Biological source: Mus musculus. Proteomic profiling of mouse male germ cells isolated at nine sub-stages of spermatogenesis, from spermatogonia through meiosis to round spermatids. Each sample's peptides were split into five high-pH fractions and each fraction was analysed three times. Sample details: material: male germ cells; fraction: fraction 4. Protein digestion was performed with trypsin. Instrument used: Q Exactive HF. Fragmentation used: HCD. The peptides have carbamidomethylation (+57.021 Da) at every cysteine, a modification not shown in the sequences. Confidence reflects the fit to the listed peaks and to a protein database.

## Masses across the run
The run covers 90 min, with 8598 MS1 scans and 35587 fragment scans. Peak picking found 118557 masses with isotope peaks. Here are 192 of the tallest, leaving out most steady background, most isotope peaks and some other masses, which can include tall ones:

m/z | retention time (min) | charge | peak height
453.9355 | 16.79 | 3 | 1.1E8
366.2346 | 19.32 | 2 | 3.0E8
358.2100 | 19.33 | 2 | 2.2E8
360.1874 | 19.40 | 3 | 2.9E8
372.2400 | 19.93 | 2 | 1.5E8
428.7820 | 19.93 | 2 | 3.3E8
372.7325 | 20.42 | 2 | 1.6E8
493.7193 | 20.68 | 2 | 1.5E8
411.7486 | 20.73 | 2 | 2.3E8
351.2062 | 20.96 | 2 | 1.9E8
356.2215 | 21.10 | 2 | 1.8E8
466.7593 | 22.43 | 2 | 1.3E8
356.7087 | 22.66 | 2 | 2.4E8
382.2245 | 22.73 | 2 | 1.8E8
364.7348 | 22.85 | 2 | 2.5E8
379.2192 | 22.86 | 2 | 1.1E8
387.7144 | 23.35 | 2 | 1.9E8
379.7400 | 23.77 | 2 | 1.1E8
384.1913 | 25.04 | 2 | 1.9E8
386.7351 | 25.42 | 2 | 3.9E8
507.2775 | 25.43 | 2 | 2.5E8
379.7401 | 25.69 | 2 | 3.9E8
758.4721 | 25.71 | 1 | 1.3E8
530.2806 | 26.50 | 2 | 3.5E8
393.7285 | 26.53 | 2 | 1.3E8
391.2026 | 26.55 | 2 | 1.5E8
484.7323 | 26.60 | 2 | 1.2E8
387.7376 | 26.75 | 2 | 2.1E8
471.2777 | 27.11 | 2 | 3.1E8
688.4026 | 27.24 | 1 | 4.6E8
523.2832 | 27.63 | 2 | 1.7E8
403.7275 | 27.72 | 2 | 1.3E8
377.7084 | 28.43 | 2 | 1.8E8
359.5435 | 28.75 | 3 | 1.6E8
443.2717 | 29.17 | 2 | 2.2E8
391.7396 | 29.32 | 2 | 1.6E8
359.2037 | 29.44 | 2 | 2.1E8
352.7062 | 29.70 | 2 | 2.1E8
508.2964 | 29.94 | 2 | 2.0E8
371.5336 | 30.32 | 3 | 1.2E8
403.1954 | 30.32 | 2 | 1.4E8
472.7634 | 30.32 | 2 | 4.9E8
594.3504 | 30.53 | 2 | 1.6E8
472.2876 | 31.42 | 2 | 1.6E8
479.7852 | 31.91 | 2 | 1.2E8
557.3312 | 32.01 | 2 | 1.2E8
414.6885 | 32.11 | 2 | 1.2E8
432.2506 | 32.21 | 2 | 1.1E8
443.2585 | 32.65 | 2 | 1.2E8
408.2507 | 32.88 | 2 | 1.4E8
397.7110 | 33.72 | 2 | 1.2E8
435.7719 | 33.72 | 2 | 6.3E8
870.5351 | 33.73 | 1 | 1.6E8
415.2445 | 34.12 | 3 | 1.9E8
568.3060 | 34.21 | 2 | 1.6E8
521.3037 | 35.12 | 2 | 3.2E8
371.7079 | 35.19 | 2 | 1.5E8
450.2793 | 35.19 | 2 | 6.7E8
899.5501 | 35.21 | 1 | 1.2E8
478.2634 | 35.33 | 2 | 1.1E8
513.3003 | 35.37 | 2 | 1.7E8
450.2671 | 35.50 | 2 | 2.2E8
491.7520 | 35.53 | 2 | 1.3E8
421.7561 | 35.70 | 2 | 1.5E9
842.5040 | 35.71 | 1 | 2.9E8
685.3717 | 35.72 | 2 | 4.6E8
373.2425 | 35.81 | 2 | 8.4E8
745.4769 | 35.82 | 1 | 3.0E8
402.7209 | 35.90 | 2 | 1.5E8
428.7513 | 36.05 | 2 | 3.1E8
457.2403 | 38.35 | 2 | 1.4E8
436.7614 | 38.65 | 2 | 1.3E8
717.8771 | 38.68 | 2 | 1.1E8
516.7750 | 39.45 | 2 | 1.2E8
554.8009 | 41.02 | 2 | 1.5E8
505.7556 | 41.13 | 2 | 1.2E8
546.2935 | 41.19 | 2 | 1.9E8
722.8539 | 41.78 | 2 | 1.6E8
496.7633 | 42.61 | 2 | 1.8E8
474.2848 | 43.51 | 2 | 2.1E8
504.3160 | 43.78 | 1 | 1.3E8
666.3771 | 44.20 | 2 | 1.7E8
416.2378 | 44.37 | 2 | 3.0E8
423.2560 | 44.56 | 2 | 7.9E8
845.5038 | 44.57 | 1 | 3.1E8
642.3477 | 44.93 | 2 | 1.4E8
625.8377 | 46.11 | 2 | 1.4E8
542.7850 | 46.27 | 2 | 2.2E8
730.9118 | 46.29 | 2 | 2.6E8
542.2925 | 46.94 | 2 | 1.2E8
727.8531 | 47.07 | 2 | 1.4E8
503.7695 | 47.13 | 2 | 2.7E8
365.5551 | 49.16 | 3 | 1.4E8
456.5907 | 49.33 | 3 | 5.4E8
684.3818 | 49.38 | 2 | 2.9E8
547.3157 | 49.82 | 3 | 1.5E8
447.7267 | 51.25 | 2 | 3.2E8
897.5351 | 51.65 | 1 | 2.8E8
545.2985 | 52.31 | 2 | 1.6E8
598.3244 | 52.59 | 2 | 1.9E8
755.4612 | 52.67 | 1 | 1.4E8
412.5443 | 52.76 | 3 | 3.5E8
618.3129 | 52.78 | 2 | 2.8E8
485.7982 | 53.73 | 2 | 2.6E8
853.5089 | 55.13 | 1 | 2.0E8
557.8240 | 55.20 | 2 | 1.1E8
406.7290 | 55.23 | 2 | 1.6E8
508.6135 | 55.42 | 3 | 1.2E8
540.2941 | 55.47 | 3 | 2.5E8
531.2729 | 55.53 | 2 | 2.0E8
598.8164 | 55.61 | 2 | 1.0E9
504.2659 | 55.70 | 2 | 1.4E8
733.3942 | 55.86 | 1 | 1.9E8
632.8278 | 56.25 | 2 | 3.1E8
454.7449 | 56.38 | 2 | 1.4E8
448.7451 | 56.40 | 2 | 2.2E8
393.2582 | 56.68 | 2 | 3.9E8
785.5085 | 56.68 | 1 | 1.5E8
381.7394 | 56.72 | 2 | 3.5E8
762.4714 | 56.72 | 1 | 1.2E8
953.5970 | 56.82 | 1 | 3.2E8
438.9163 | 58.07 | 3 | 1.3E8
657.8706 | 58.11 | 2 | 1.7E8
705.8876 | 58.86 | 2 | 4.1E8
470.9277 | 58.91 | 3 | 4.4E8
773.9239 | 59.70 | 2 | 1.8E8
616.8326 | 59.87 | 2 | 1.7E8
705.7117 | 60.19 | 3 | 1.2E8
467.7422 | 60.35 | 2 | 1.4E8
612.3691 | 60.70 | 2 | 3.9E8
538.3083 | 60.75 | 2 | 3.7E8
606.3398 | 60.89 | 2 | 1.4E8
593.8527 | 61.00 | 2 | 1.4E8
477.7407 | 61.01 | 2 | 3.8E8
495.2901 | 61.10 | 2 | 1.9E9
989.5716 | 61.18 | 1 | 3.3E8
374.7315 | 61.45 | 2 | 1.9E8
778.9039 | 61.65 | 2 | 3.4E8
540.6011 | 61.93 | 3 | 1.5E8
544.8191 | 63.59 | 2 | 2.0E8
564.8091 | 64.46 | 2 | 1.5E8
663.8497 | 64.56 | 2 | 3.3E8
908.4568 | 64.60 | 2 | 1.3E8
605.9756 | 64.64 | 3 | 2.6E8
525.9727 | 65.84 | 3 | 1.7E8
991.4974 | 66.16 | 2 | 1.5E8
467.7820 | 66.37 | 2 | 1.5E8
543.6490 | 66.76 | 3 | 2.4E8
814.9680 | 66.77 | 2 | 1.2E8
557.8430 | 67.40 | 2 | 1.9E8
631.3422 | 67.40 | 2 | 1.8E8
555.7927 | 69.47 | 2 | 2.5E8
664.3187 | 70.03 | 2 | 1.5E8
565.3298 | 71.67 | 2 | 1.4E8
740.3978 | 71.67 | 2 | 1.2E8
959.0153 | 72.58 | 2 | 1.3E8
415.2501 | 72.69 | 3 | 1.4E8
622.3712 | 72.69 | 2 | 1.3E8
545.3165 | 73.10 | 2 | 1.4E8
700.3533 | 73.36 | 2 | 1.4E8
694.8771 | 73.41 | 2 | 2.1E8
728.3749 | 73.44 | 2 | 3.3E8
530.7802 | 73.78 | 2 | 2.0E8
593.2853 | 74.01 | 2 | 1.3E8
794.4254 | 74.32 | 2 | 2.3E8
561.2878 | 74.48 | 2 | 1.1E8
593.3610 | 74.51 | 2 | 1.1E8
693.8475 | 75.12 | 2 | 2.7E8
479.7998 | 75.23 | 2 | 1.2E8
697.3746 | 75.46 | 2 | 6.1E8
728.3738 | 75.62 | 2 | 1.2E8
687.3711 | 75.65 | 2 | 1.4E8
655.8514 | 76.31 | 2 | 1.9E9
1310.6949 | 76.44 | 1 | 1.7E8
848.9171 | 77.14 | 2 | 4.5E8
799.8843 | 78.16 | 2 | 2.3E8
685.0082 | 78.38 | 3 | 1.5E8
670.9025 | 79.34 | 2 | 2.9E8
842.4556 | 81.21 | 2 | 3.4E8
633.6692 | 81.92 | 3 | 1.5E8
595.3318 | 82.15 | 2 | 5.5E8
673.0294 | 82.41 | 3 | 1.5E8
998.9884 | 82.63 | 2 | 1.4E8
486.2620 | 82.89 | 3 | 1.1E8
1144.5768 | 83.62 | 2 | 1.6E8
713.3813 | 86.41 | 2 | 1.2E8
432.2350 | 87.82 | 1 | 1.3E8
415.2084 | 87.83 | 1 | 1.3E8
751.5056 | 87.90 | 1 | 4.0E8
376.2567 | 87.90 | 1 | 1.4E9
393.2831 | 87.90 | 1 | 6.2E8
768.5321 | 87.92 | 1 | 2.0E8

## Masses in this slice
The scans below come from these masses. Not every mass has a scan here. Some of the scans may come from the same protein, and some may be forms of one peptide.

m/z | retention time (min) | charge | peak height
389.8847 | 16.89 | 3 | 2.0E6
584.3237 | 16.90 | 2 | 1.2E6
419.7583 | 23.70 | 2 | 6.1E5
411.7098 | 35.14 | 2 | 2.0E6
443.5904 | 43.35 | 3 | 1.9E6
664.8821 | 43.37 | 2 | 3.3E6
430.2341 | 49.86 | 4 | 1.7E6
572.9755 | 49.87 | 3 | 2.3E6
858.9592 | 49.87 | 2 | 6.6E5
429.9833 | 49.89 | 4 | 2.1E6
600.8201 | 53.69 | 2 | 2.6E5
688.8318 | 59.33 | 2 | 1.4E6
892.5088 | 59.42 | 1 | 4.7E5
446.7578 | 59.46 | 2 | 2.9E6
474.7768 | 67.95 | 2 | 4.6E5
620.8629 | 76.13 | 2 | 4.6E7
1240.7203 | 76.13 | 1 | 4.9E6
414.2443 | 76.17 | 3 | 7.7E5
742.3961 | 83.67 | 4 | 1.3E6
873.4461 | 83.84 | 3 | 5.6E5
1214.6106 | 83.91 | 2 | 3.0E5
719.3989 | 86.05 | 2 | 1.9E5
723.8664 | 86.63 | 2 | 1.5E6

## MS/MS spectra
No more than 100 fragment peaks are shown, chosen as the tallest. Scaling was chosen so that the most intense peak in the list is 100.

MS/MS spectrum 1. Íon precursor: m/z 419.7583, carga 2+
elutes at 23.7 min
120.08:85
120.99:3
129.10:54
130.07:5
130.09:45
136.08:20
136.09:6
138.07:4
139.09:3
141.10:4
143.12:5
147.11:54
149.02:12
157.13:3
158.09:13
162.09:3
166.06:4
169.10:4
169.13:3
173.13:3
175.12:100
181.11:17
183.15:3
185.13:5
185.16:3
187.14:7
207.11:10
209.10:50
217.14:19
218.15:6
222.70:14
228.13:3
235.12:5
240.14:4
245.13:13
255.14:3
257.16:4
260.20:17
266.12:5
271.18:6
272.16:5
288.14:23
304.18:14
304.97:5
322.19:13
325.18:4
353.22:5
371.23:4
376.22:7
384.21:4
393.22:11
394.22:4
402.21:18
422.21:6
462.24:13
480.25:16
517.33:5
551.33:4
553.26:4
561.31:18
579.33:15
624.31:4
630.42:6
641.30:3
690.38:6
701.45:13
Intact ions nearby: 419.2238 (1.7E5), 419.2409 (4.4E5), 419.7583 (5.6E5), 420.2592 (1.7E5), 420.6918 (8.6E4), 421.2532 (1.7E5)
Matches:
1) HALASVIK (confidence 99%)
Fragment matches:
y1-H2O: 129.10
y1-NH3: 130.09
y1: 147.11
a2: 181.11
b2: 209.10
y2: 260.20
internal LAS: 272.16
b3-H2O: 304.18
b3: 322.19
internal LASV: 371.23
b4: 393.22
b5-H2O: 462.24
b5: 480.25
y5: 517.33
a6: 551.33
b6-H2O: 561.31
b6: 579.33
y6: 630.42
y7: 701.45

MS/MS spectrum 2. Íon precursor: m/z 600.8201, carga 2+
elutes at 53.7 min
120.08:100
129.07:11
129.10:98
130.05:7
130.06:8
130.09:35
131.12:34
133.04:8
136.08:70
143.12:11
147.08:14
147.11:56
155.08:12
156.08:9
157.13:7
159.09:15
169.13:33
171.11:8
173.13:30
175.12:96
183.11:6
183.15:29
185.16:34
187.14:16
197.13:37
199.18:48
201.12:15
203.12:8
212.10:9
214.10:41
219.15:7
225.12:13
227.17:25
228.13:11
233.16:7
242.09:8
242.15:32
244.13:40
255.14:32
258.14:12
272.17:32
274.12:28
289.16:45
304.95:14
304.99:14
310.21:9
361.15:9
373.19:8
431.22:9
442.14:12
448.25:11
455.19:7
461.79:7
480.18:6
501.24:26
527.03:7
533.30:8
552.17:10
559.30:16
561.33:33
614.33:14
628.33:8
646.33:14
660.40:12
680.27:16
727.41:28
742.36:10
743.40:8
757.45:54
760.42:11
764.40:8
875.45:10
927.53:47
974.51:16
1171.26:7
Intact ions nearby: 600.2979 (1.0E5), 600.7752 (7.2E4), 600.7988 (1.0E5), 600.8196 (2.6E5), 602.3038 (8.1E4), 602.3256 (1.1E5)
Matches:
1) ICSLILPDNR (confidence 99%)
Fragment matches:
immonium C(cam): 133.04
y1: 175.12
b2: 274.12
y2: 289.16
b3: 361.15
y4: 501.24
y5: 614.33
y6: 727.41
y8: 927.53

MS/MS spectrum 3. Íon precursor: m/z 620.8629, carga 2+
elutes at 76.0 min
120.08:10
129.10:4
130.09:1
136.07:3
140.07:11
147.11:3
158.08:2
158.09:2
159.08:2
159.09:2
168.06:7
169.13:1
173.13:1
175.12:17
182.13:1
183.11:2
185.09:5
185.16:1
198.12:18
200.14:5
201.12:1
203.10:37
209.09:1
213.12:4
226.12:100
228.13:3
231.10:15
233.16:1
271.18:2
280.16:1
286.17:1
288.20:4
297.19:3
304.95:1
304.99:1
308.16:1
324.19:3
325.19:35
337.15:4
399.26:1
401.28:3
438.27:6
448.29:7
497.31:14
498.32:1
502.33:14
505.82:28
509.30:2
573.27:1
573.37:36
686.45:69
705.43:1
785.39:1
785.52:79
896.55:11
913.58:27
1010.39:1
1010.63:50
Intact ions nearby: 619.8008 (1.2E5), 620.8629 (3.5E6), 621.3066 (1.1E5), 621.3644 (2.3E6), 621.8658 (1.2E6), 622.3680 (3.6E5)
Matches:
1) TEPQVLATLLR (confidence 99%)
Fragment matches:
y1-NH3: 158.09
y1: 175.12
internal PQ-CO: 198.12
internal QV-CO: 200.14
a2: 203.10
internal PQ: 226.12
internal QV: 228.13
b2: 231.10
y2-NH3: 271.18
internal LAT: 286.17
y2: 288.20
internal PQV: 325.19
internal LATL: 399.26
y3: 401.28
internal PQVL: 438.27
y8-H2O^2: 448.29
y9-NH3^2: 497.31
y4: 502.33
y9^2: 505.82
internal PQVLA: 509.30
y5: 573.37
y6: 686.45
y7: 785.52
y8-NH3: 896.55
y8: 913.58
y9: 1010.63

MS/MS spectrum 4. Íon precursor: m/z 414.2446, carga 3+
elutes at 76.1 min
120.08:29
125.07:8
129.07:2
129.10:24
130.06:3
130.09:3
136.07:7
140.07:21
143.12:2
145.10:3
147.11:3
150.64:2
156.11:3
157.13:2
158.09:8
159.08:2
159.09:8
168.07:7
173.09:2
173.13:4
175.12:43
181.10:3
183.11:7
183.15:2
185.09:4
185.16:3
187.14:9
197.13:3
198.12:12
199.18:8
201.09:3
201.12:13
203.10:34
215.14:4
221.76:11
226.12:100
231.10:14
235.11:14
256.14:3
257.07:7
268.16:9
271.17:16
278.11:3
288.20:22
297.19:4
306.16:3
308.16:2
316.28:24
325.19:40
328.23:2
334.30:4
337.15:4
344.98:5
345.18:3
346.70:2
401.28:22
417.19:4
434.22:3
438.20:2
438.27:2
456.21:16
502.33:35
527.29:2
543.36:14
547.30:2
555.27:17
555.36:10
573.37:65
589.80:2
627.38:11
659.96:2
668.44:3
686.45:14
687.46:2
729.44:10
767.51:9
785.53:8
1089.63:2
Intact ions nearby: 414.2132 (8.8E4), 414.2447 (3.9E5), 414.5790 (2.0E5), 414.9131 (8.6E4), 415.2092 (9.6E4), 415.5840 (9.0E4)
Same neutral mass as scan 3, in a different charge state and at about the same time. The peaks in common include that scan's b2, y1, y2, y3, y4, y5, y6 and y7.
Matches:
1) TEPQVLATLLR (confidence 99%)
Fragment matches:
internal AT-CO: 145.10
y1-NH3: 158.09
internal AT: 173.09
y1: 175.12
internal TL-CO: 187.14
internal TL-H2O: 197.13
internal PQ-CO: 198.12
a2: 203.10
internal TL: 215.14
internal PQ: 226.12
b2: 231.10
y2-NH3: 271.17
y2: 288.20
internal PQV: 325.19
y3: 401.28
internal PQVL: 438.27
b4: 456.21
y4: 502.33
b5: 555.27
y5-H2O: 555.36
y5: 573.37
y6-H2O: 668.44
y6: 686.45
y7-H2O: 767.51
y7: 785.53

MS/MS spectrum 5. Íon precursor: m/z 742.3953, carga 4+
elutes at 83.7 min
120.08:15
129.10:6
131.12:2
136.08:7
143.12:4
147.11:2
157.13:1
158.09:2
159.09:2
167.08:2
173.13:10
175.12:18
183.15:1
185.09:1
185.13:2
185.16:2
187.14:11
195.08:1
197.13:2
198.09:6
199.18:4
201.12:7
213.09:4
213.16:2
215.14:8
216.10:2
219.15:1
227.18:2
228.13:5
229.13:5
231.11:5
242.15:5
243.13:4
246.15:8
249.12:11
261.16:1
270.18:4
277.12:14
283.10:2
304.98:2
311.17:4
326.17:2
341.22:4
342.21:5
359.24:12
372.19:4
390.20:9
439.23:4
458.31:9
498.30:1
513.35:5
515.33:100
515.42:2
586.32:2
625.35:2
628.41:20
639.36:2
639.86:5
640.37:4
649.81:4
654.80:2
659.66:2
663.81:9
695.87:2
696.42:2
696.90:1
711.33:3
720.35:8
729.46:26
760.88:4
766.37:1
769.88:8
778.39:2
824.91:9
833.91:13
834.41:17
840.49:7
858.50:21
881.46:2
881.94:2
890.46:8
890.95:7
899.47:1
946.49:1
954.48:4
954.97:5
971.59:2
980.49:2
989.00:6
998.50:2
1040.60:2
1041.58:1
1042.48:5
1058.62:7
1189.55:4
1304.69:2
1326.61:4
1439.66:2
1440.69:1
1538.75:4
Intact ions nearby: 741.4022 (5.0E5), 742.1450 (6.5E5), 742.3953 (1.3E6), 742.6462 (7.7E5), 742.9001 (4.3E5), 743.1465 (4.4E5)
Matches:
1) EFLLTGHEDFHLVQIQSLETLGVLAR selected as M+1 (confidence 98%)
Fragment matches:
immonium F: 120.08
internal LA-CO: 157.13
y1-NH3: 158.09
internal SL-CO: 173.13
y1: 175.12
internal LA: 185.13
internal LV-CO: 185.16
internal LT-CO: 187.14
internal LT-H2O: 197.13
internal QS-H2O: 198.09
internal LL-CO: 199.18
internal SL: 201.12
internal LV: 213.16
internal LT: 215.14
internal QS: 216.10
internal LL: 227.18
internal VQ: 228.13
y2-NH3: 229.13
internal QI: 242.15
internal LE: 243.13
y2: 246.15
a2: 249.12
internal FL: 261.16
internal LGV: 270.18
b2: 277.12
internal LVQ: 341.22
y3-NH3: 342.21
y3: 359.24
b3-H2O: 372.19
b3: 390.20
y4: 458.31
y5-NH3: 498.30
y5: 515.33
b5-H2O: 586.32
y6: 628.41
b11-H2O^2: 654.80
b11^2: 663.81
b12^2: 720.35
y7: 729.46
b13-H2O^2: 760.88
b13^2: 769.88
b14-H2O^2: 824.91
b14^2: 833.91
b14^2 isotope: 834.41
y8-H2O: 840.49
y8: 858.50
b15-H2O^2: 881.46
b15-NH3^2: 881.94
b15^2: 890.46
b16^2: 954.48
y9: 971.59
b17-H2O^2: 989.00
y10-H2O: 1040.60
y10-NH3: 1041.58
b9: 1042.48
y10: 1058.62
b10: 1189.55
b11: 1326.61
b13: 1538.75

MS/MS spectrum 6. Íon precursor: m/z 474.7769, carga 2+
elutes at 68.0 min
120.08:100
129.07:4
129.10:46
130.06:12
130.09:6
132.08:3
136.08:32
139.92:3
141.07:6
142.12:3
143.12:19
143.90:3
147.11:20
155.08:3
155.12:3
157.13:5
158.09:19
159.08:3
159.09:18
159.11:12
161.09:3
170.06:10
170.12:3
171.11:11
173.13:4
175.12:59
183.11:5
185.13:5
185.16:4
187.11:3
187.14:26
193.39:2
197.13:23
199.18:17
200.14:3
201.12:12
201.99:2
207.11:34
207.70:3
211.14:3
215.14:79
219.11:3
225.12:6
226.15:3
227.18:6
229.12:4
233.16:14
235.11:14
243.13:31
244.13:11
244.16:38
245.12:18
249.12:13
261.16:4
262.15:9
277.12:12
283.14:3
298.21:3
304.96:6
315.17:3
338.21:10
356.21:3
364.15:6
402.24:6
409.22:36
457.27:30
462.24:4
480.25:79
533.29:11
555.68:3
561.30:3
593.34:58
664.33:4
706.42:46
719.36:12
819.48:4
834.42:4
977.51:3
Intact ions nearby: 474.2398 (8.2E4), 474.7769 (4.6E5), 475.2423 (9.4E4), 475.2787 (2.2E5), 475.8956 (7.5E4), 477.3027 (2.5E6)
Matches:
1) ELLLAFSR (confidence 99%)
Fragment matches:
immonium F: 120.08
internal LA-CO: 157.13
y1-NH3: 158.09
y1: 175.12
internal LA: 185.13
internal LL-CO: 199.18
internal FS-CO: 207.11
a2: 215.14
internal AF: 219.11
b2-H2O: 225.12
internal LL: 227.18
internal FS: 235.11
b2: 243.13
y2-NH3: 245.12
y2: 262.15
internal LLA: 298.21
b3-H2O: 338.21
b3: 356.21
y3: 409.22
y4-H2O: 462.24
y4: 480.25
y5: 593.34
y6: 706.42

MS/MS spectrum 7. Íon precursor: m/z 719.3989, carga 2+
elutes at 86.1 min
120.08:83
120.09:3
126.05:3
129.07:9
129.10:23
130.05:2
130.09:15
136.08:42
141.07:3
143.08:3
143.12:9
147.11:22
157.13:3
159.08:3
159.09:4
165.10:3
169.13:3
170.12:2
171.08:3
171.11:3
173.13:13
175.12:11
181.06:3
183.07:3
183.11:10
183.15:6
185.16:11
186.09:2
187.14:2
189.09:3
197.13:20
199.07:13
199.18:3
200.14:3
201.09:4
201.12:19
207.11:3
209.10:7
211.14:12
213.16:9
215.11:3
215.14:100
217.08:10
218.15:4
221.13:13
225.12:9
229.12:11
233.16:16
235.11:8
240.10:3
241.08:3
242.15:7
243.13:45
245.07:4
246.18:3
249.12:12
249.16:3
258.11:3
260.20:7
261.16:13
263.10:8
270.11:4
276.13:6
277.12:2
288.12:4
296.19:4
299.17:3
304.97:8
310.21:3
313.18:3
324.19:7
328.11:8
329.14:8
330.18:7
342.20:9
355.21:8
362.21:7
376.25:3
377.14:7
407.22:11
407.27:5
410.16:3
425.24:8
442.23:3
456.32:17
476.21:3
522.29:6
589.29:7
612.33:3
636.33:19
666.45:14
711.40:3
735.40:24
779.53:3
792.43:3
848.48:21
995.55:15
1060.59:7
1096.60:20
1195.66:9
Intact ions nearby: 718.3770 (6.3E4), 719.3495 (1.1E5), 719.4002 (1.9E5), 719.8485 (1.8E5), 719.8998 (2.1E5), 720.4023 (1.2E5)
Matches:
1) EIVTFLVNDFLK (confidence 99%)
Fragment matches:
immonium F: 120.08
y1-H2O: 129.10
y1-NH3: 130.09
y1: 147.11
internal VT-CO: 173.13
internal VT-H2O: 183.11
internal IV-CO: 185.16
internal VT: 201.12
internal IV: 213.16
a2: 215.14
internal TF-CO: 221.13
b2-H2O: 225.12
internal FL-CO: 233.16
internal DF-CO: 235.11
b2: 243.13
internal TF: 249.12
y2: 260.20
internal FL: 261.16
internal DF: 263.10
b3-H2O: 324.19
internal VND: 329.14
b3: 342.20
internal TFL: 362.21
internal NDF: 377.14
b4-H2O: 425.24
internal LVND: 442.23
internal VNDF: 476.21
y4: 522.29
y5: 636.33
y6: 735.40
y7: 848.48
y8: 995.55
y9: 1096.60
y10: 1195.66

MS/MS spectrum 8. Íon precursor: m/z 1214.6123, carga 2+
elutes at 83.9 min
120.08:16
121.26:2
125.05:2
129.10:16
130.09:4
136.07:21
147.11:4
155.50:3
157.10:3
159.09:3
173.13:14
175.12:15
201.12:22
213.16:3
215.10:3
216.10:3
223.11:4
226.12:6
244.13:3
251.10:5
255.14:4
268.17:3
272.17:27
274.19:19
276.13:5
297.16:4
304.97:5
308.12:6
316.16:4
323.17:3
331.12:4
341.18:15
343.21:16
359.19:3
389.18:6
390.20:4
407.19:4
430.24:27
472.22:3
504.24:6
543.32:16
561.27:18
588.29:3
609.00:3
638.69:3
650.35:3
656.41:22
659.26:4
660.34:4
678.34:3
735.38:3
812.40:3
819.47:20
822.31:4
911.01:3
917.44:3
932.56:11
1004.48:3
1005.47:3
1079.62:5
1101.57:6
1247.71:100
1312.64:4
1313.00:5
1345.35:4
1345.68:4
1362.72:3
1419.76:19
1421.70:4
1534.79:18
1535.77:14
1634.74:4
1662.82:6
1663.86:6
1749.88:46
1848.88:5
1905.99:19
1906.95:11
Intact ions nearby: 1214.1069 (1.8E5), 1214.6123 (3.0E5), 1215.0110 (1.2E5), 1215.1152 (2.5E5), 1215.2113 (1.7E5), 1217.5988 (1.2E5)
Matches:
1) SLASYGVSQDGDPAFLYLLSAPR selected as M+1 (confidence 99%)
Fragment matches:
immonium F: 120.08
internal GV-CO: 129.10
immonium Y: 136.07
internal GV: 157.10
a2: 173.13
y1: 175.12
b2: 201.12
internal SQ: 216.10
internal SY-CO: 223.11
internal GVS-H2O: 226.12
internal GVS: 244.13
internal SY: 251.10
y2-NH3: 255.14
y2: 272.17
internal SYG: 308.12
internal SQD: 331.12
b4-H2O: 341.18
y3: 343.21
b4: 359.19
y4: 430.24
b5-H2O: 504.24
y5: 543.32
b6-H2O: 561.27
a7: 650.35
y6: 656.41
b7-H2O: 660.34
b7: 678.34
y7: 819.47
y8: 932.56
y9: 1079.62
y11: 1247.71
y12: 1362.72
y13: 1419.76
y14: 1534.79
y16: 1749.88
y18: 1905.99

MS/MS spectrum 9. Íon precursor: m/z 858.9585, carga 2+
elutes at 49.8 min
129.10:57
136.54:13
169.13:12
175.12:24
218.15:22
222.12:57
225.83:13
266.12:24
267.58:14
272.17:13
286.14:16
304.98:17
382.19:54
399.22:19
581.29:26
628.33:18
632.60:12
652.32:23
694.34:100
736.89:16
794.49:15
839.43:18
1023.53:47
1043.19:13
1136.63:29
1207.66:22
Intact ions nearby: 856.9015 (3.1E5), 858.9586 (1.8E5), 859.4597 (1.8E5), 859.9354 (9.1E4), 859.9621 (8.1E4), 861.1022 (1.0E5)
Matches:
1) LMHQAALLGHALQDAK (confidence 90%)
Fragment matches:
y1-H2O: 129.10
y2: 218.15
internal GHA: 266.12
b3: 382.19
b5: 581.29
y6-NH3: 628.33
b6: 652.32
y14^2: 736.89
y8: 839.43
y11: 1136.63
y12: 1207.66

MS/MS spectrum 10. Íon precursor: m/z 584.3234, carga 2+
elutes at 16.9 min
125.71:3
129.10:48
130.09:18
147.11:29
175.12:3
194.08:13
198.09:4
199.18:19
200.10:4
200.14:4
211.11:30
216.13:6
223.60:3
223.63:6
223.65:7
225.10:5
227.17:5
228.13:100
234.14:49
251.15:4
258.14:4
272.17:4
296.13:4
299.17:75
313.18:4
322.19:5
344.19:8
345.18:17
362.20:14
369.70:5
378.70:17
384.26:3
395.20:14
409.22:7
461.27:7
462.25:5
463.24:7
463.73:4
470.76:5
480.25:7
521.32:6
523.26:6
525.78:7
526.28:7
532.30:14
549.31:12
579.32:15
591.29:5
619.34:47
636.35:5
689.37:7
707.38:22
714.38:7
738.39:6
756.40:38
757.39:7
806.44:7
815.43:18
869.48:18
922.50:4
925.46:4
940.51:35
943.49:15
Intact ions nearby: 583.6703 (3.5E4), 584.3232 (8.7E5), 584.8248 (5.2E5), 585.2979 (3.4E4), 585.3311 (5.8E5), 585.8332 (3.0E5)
Matches:
1) VQALHSAVQSK (confidence 99%)
Fragment matches:
y1-H2O: 129.10
y1-NH3: 130.09
y1: 147.11
internal QA: 200.10
a2: 200.14
b2-NH3: 211.11
y2-H2O: 216.13
internal HS: 225.10
b2: 228.13
y2: 234.14
internal LH: 251.15
y5-NH3^2: 258.14
internal HSA: 296.13
b3: 299.17
internal QAL: 313.18
internal ALH: 322.19
y3-H2O: 344.19
y3-NH3: 345.18
y3: 362.20
y7-H2O^2: 369.70
y7^2: 378.70
internal HSAV: 395.20
internal ALHS: 409.22
y4: 461.27
y9-NH3^2: 462.25
y9^2: 470.76
y10-H2O^2: 525.78
y10-NH3^2: 526.28
y5: 532.30
b5: 549.31
y6: 619.34
b6: 636.35
b7-H2O: 689.37
b7: 707.38
y7-H2O: 738.39
y7: 756.40
b8: 806.44
y8: 869.48
y9-H2O: 922.50
y9: 940.51

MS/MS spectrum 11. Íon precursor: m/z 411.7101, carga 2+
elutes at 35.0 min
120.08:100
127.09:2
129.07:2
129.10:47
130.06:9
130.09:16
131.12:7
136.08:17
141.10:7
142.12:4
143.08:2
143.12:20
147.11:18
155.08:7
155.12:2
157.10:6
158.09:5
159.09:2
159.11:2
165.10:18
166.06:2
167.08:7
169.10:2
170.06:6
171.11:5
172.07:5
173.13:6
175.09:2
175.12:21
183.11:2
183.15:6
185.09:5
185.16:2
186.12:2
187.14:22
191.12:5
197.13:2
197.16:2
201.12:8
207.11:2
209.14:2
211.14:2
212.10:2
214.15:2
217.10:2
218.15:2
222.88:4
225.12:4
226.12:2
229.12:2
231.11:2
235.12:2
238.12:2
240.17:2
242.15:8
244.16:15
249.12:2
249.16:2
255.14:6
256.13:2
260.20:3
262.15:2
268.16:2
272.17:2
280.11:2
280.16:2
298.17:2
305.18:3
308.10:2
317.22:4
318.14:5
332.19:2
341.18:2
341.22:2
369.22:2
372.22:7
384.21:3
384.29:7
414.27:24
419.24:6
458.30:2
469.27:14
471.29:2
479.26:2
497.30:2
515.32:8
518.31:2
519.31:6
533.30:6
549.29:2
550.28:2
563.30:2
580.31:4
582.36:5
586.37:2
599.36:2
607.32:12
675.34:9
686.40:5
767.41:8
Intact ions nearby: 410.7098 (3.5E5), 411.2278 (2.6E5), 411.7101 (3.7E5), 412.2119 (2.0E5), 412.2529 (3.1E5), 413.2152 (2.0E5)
Matches:
1) FCTPGLK (confidence 99%)
Fragment matches:
immonium F: 120.08
y1-H2O: 129.10
y1-NH3: 130.09
y1: 147.11
internal TPG-H2O: 238.12
y5-H2O^2: 249.16
internal TPG: 256.13
y2: 260.20
internal PGL: 268.16
a2: 280.11
b2: 308.10
y3: 317.22
y4: 414.27
y5-H2O: 497.30
y5: 515.32
y6: 675.34

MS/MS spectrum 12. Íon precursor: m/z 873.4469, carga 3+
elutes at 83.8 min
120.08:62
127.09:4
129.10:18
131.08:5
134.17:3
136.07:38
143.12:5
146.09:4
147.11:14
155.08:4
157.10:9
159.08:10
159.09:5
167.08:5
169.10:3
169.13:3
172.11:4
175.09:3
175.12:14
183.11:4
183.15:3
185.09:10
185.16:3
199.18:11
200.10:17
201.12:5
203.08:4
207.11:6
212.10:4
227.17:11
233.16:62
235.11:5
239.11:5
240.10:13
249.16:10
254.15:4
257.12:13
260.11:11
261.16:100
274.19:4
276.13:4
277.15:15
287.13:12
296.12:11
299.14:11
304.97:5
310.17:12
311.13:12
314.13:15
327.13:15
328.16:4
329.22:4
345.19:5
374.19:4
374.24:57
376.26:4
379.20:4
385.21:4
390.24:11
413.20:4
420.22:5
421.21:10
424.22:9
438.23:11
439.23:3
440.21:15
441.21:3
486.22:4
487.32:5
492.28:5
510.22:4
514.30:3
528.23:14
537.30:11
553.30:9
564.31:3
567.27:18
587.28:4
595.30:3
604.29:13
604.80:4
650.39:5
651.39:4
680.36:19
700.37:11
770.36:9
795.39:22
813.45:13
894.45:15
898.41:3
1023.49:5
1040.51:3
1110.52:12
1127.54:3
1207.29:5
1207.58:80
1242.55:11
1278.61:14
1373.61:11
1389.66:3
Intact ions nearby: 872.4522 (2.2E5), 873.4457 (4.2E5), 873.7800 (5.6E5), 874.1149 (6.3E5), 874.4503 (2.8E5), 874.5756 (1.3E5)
Matches:
1) LFLIYYISAQQAPSEVDLEQYK (confidence 99%)
Fragment matches:
immonium F: 120.08
y1-H2O: 129.10
internal SA-CO: 131.08
immonium Y: 136.07
y1: 147.11
internal PS-CO: 157.10
internal SA: 159.08
internal PS-H2O: 167.08
internal AP: 169.10
internal AQ-CO: 172.11
internal IS-H2O: 183.11
internal PS: 185.09
internal LI-CO: 199.18
internal AQ: 200.10
internal IS: 201.12
internal LI: 227.17
a2: 233.16
internal IY-CO: 249.16
internal QQ: 257.12
b2: 261.16
internal IY: 277.15
internal SAQ: 287.13
internal PSE-H2O: 296.12
internal YY-CO: 299.14
y2: 310.17
internal PSE: 314.13
internal YY: 327.13
internal AQQ: 328.16
b3: 374.24
internal LIY: 390.24
internal PSEV: 413.20
y3-H2O: 420.22
y3-NH3: 421.21
y3: 438.23
internal IYY: 440.21
b4: 487.32
internal PSEVD: 528.23
internal FLIY: 537.30
internal LIYY: 553.30
y4: 567.27
y10^2: 604.29
b5: 650.39
y5: 680.36
y6: 795.39
b6: 813.45
y7: 894.45
y8: 1023.49
y9: 1110.52
y10: 1207.58
y11: 1278.61
y12-NH3: 1389.66

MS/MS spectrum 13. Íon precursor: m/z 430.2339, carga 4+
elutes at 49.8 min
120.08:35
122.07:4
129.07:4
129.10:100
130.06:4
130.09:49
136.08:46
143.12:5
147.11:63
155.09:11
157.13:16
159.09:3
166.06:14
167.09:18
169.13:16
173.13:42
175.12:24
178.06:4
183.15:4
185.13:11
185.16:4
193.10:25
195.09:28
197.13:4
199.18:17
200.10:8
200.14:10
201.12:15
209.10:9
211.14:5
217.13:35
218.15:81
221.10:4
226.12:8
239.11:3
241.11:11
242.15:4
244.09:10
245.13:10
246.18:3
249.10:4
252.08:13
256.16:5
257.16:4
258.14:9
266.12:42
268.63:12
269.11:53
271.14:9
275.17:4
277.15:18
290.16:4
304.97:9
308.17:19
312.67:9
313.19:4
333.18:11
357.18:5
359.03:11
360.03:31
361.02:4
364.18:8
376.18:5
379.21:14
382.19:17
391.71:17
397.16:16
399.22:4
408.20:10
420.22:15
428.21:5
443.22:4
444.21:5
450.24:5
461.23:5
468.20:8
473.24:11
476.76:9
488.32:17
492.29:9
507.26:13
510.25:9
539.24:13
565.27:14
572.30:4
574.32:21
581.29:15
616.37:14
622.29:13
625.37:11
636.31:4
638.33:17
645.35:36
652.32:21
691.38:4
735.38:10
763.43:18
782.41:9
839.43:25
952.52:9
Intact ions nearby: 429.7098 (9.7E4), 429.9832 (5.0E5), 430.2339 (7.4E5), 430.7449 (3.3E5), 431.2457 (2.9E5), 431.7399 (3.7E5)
Matches:
1) LMHQAALLGHALQDAK selected as M+1 (confidence 99%)
Fragment matches:
y1-H2O: 129.10
y1-NH3: 130.09
y1: 147.11
y3^2: 167.09
y2-H2O: 200.14
y2-NH3: 201.12
a2: 217.13
y2: 218.15
b2: 245.13
internal AAL: 256.16
internal GHA: 266.12
internal QAA: 271.14
internal LGH: 308.17
internal ALQ: 313.19
y3: 333.18
internal LQD: 357.18
b3-H2O: 364.18
internal LGHA: 379.21
b3: 382.19
y7^2: 391.71
internal HQAA: 408.20
y8^2: 420.22
internal ALQD: 428.21
y4-H2O: 443.22
y4-NH3: 444.21
internal HALQ: 450.24
y4: 461.23
internal MHQA: 468.20
y9^2: 476.76
b4: 510.25
b11^2: 572.30
y5: 574.32
b5: 581.29
y6: 645.35
b6: 652.32
y7: 782.41
y8: 839.43
y9: 952.52

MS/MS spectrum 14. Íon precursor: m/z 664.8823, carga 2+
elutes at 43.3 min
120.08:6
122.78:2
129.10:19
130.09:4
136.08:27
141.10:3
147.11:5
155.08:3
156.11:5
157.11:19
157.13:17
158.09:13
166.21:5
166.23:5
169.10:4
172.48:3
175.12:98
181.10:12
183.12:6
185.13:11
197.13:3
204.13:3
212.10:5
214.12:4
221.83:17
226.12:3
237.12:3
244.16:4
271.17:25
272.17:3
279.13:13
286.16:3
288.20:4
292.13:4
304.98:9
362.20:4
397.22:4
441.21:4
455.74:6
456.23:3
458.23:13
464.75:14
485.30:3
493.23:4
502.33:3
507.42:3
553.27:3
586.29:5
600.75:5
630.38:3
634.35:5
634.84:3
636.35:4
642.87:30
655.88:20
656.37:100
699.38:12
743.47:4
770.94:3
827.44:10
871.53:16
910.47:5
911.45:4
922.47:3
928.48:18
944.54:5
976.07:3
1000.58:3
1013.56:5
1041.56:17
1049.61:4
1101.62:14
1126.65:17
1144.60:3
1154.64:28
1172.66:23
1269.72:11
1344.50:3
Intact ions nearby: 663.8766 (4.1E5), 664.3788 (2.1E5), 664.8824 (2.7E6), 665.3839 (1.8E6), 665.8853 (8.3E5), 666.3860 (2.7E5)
Matches:
1) RATEQLQTILR (confidence 99%)
Fragment matches:
y1-H2O: 157.11
y1-NH3: 158.09
y1: 175.12
y2-NH3: 271.17
y2: 288.20
b4-NH3: 441.21
b8-H2O^2: 455.74
b8-NH3^2: 456.23
b4: 458.23
b8^2: 464.75
y4-NH3: 485.30
y4: 502.33
b5: 586.29
precursor-H2O^2: 655.88
precursor-NH3^2: 656.37
b6: 699.38
y6: 743.47
b7: 827.44
y7: 871.53
b8-H2O: 910.47
b8-NH3: 911.45
b8: 928.48
y8: 1000.58
a9: 1013.56
b9: 1041.56
y9: 1101.62
a10: 1126.65
b10: 1154.64
y10: 1172.66

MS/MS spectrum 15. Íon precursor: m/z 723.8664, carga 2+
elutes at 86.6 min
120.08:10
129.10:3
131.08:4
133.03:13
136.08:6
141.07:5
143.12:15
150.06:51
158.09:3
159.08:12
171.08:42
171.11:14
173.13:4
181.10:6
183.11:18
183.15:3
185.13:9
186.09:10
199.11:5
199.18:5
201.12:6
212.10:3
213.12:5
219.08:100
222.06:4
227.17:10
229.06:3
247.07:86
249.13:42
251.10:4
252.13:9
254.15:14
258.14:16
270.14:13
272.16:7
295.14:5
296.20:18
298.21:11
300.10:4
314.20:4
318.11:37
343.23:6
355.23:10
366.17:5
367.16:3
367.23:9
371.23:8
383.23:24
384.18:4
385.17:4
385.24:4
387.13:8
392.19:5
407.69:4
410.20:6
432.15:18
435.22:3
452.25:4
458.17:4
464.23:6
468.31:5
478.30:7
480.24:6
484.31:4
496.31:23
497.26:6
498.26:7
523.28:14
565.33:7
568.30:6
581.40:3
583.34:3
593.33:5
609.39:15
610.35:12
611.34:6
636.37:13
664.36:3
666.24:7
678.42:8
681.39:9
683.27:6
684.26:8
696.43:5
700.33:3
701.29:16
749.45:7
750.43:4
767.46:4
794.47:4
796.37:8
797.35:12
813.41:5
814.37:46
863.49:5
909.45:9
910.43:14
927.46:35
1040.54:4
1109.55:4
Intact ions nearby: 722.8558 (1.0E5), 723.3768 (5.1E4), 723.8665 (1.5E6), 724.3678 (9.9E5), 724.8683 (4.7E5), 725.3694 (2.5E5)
Matches:
1) DMANPTALLLSAVM (confidence 99%)
Fragment matches:
internal SA-CO: 131.08
internal SA-H2O: 141.07
internal AV-CO: 143.12
y1: 150.06
internal AN-CO: 158.09
internal SA: 159.08
internal AV: 171.11
internal LS-CO: 173.13
internal PT-H2O: 181.10
internal LS-H2O: 183.11
internal AL: 185.13
internal AN: 186.09
internal PT: 199.11
internal LL-CO: 199.18
internal LS: 201.12
internal NP: 212.10
a2: 219.08
internal LL: 227.17
b2-H2O: 229.06
b2: 247.07
y2: 249.13
internal PTA-H2O: 252.13
internal LSA-H2O: 254.15
internal SAV: 258.14
internal PTA: 270.14
internal LSA: 272.16
internal LLS-H2O: 296.20
internal ALL: 298.21
b3-H2O: 300.10
internal LLS: 314.20
b3: 318.11
internal LSAV: 371.23
internal PTAL: 383.23
internal ANPT: 384.18
internal LLSA: 385.24
b4: 432.15
internal PTALL: 496.31
internal PTALLL: 609.39
b7-NH3: 684.26
b7: 701.29
b8-H2O: 796.37
b8-NH3: 797.35
b8: 814.37
b9-NH3: 910.43
b9: 927.46
b10: 1040.54
b11-H2O: 1109.55

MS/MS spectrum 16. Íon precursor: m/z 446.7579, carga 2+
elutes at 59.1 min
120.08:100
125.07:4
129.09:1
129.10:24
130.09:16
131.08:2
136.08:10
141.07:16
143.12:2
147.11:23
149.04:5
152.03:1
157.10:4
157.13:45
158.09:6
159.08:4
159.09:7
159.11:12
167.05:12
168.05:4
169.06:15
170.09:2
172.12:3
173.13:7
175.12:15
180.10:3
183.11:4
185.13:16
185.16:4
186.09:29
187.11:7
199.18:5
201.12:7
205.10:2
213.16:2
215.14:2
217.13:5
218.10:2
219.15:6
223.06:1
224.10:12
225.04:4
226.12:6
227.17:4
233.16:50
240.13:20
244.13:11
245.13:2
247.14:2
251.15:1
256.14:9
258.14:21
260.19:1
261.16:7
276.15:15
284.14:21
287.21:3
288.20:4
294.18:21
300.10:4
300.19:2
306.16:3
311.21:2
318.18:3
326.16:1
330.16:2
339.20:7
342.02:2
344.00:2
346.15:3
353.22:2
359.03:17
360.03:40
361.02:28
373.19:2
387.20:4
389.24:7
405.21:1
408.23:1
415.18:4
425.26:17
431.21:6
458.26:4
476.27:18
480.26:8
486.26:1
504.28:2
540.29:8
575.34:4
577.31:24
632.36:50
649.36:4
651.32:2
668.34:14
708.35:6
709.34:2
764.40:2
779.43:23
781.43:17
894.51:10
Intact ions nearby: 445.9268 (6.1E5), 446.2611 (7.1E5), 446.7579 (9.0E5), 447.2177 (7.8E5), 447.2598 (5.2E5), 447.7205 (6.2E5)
Matches:
1) LFGVSLEK (confidence 99%)
Fragment matches:
immonium F: 120.08
y1-H2O: 129.10
y1-NH3: 130.09
y1: 147.11
internal GVS-H2O: 226.12
a2: 233.16
internal GVS: 244.13
y2-H2O: 258.14
b2: 261.16
y2: 276.15
internal VSL: 300.19
b3: 318.18
internal SLE: 330.16
y3: 389.24
y4-H2O: 458.26
y4: 476.27
b5: 504.28
y5: 575.34
y6: 632.36
y7: 779.43
Looks chimeric with: ALASVLLQDHIR (3+), giving y1 175.12, b2 185.13, y2 288.20, y3 425.26, y4 540.29, y5 668.34, y6 781.43, y7 894.51

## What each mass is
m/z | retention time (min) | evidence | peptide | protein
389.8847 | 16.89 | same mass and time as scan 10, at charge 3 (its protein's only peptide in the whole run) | VQALHSAVQSK | Capn7 (rests on one peptide)
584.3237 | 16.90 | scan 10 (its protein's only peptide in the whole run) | VQALHSAVQSK | Capn7 (rests on one peptide)
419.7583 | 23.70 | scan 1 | HALASVIK | Aspm
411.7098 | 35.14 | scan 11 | FCTPGLK | Ska3
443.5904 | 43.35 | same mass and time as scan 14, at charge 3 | RATEQLQTILR | Ipo4
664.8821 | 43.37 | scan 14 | RATEQLQTILR | Ipo4
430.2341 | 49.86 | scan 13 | LMHQAALLGHALQDAK selected as M+1 | Txnrd3
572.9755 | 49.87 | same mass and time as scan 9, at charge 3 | LMHQAALLGHALQDAK | Txnrd3
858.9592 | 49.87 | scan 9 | LMHQAALLGHALQDAK | Txnrd3
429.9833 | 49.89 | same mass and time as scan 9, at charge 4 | LMHQAALLGHALQDAK | Txnrd3
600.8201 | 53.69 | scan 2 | ICSLILPDNR | Ipo4
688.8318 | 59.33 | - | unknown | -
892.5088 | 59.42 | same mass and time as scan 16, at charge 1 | LFGVSLEK | Txnrd3
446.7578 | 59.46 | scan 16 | LFGVSLEK | Txnrd3
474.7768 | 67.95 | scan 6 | ELLLAFSR | Aspm
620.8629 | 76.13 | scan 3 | TEPQVLATLLR | Ipo4
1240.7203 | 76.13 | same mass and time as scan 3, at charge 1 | TEPQVLATLLR | Ipo4
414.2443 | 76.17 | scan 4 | TEPQVLATLLR | Ipo4
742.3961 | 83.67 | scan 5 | EFLLTGHEDFHLVQIQSLETLGVLAR selected as M+1 | Ipo4
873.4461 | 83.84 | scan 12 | LFLIYYISAQQAPSEVDLEQYK | Scfd1
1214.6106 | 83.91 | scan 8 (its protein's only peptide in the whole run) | SLASYGVSQDGDPAFLYLLSAPR selected as M+1 | Sharpin (rests on one peptide)
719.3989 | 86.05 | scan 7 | EIVTFLVNDFLK | Aspm
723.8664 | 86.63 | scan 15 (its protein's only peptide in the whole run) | DMANPTALLLSAVM | Idh3a (rests on one peptide)

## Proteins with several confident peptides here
- Scans 1, 6 and 7: 3 peptides of Abnormal spindle-like microcephaly-associated protein homolog (Aspm, Q8CJ27). These scans cover residues 112-123, 892-899 and 1622-1629 of its 3122 residues.
- Scans 2, 3, 4, 5 and 14: 4 peptides of Importin-4 (Ipo4, Q8VI75). These scans cover residues 23-33, 528-553, 978-988 and 1027-1036 of its 1082 residues.
- Scans 9, 13 and 16: 2 peptides of Thioredoxin reductase 3 (Txnrd3, Q99MD6). These scans cover residues 222-237 and 510-517 of its 652 residues.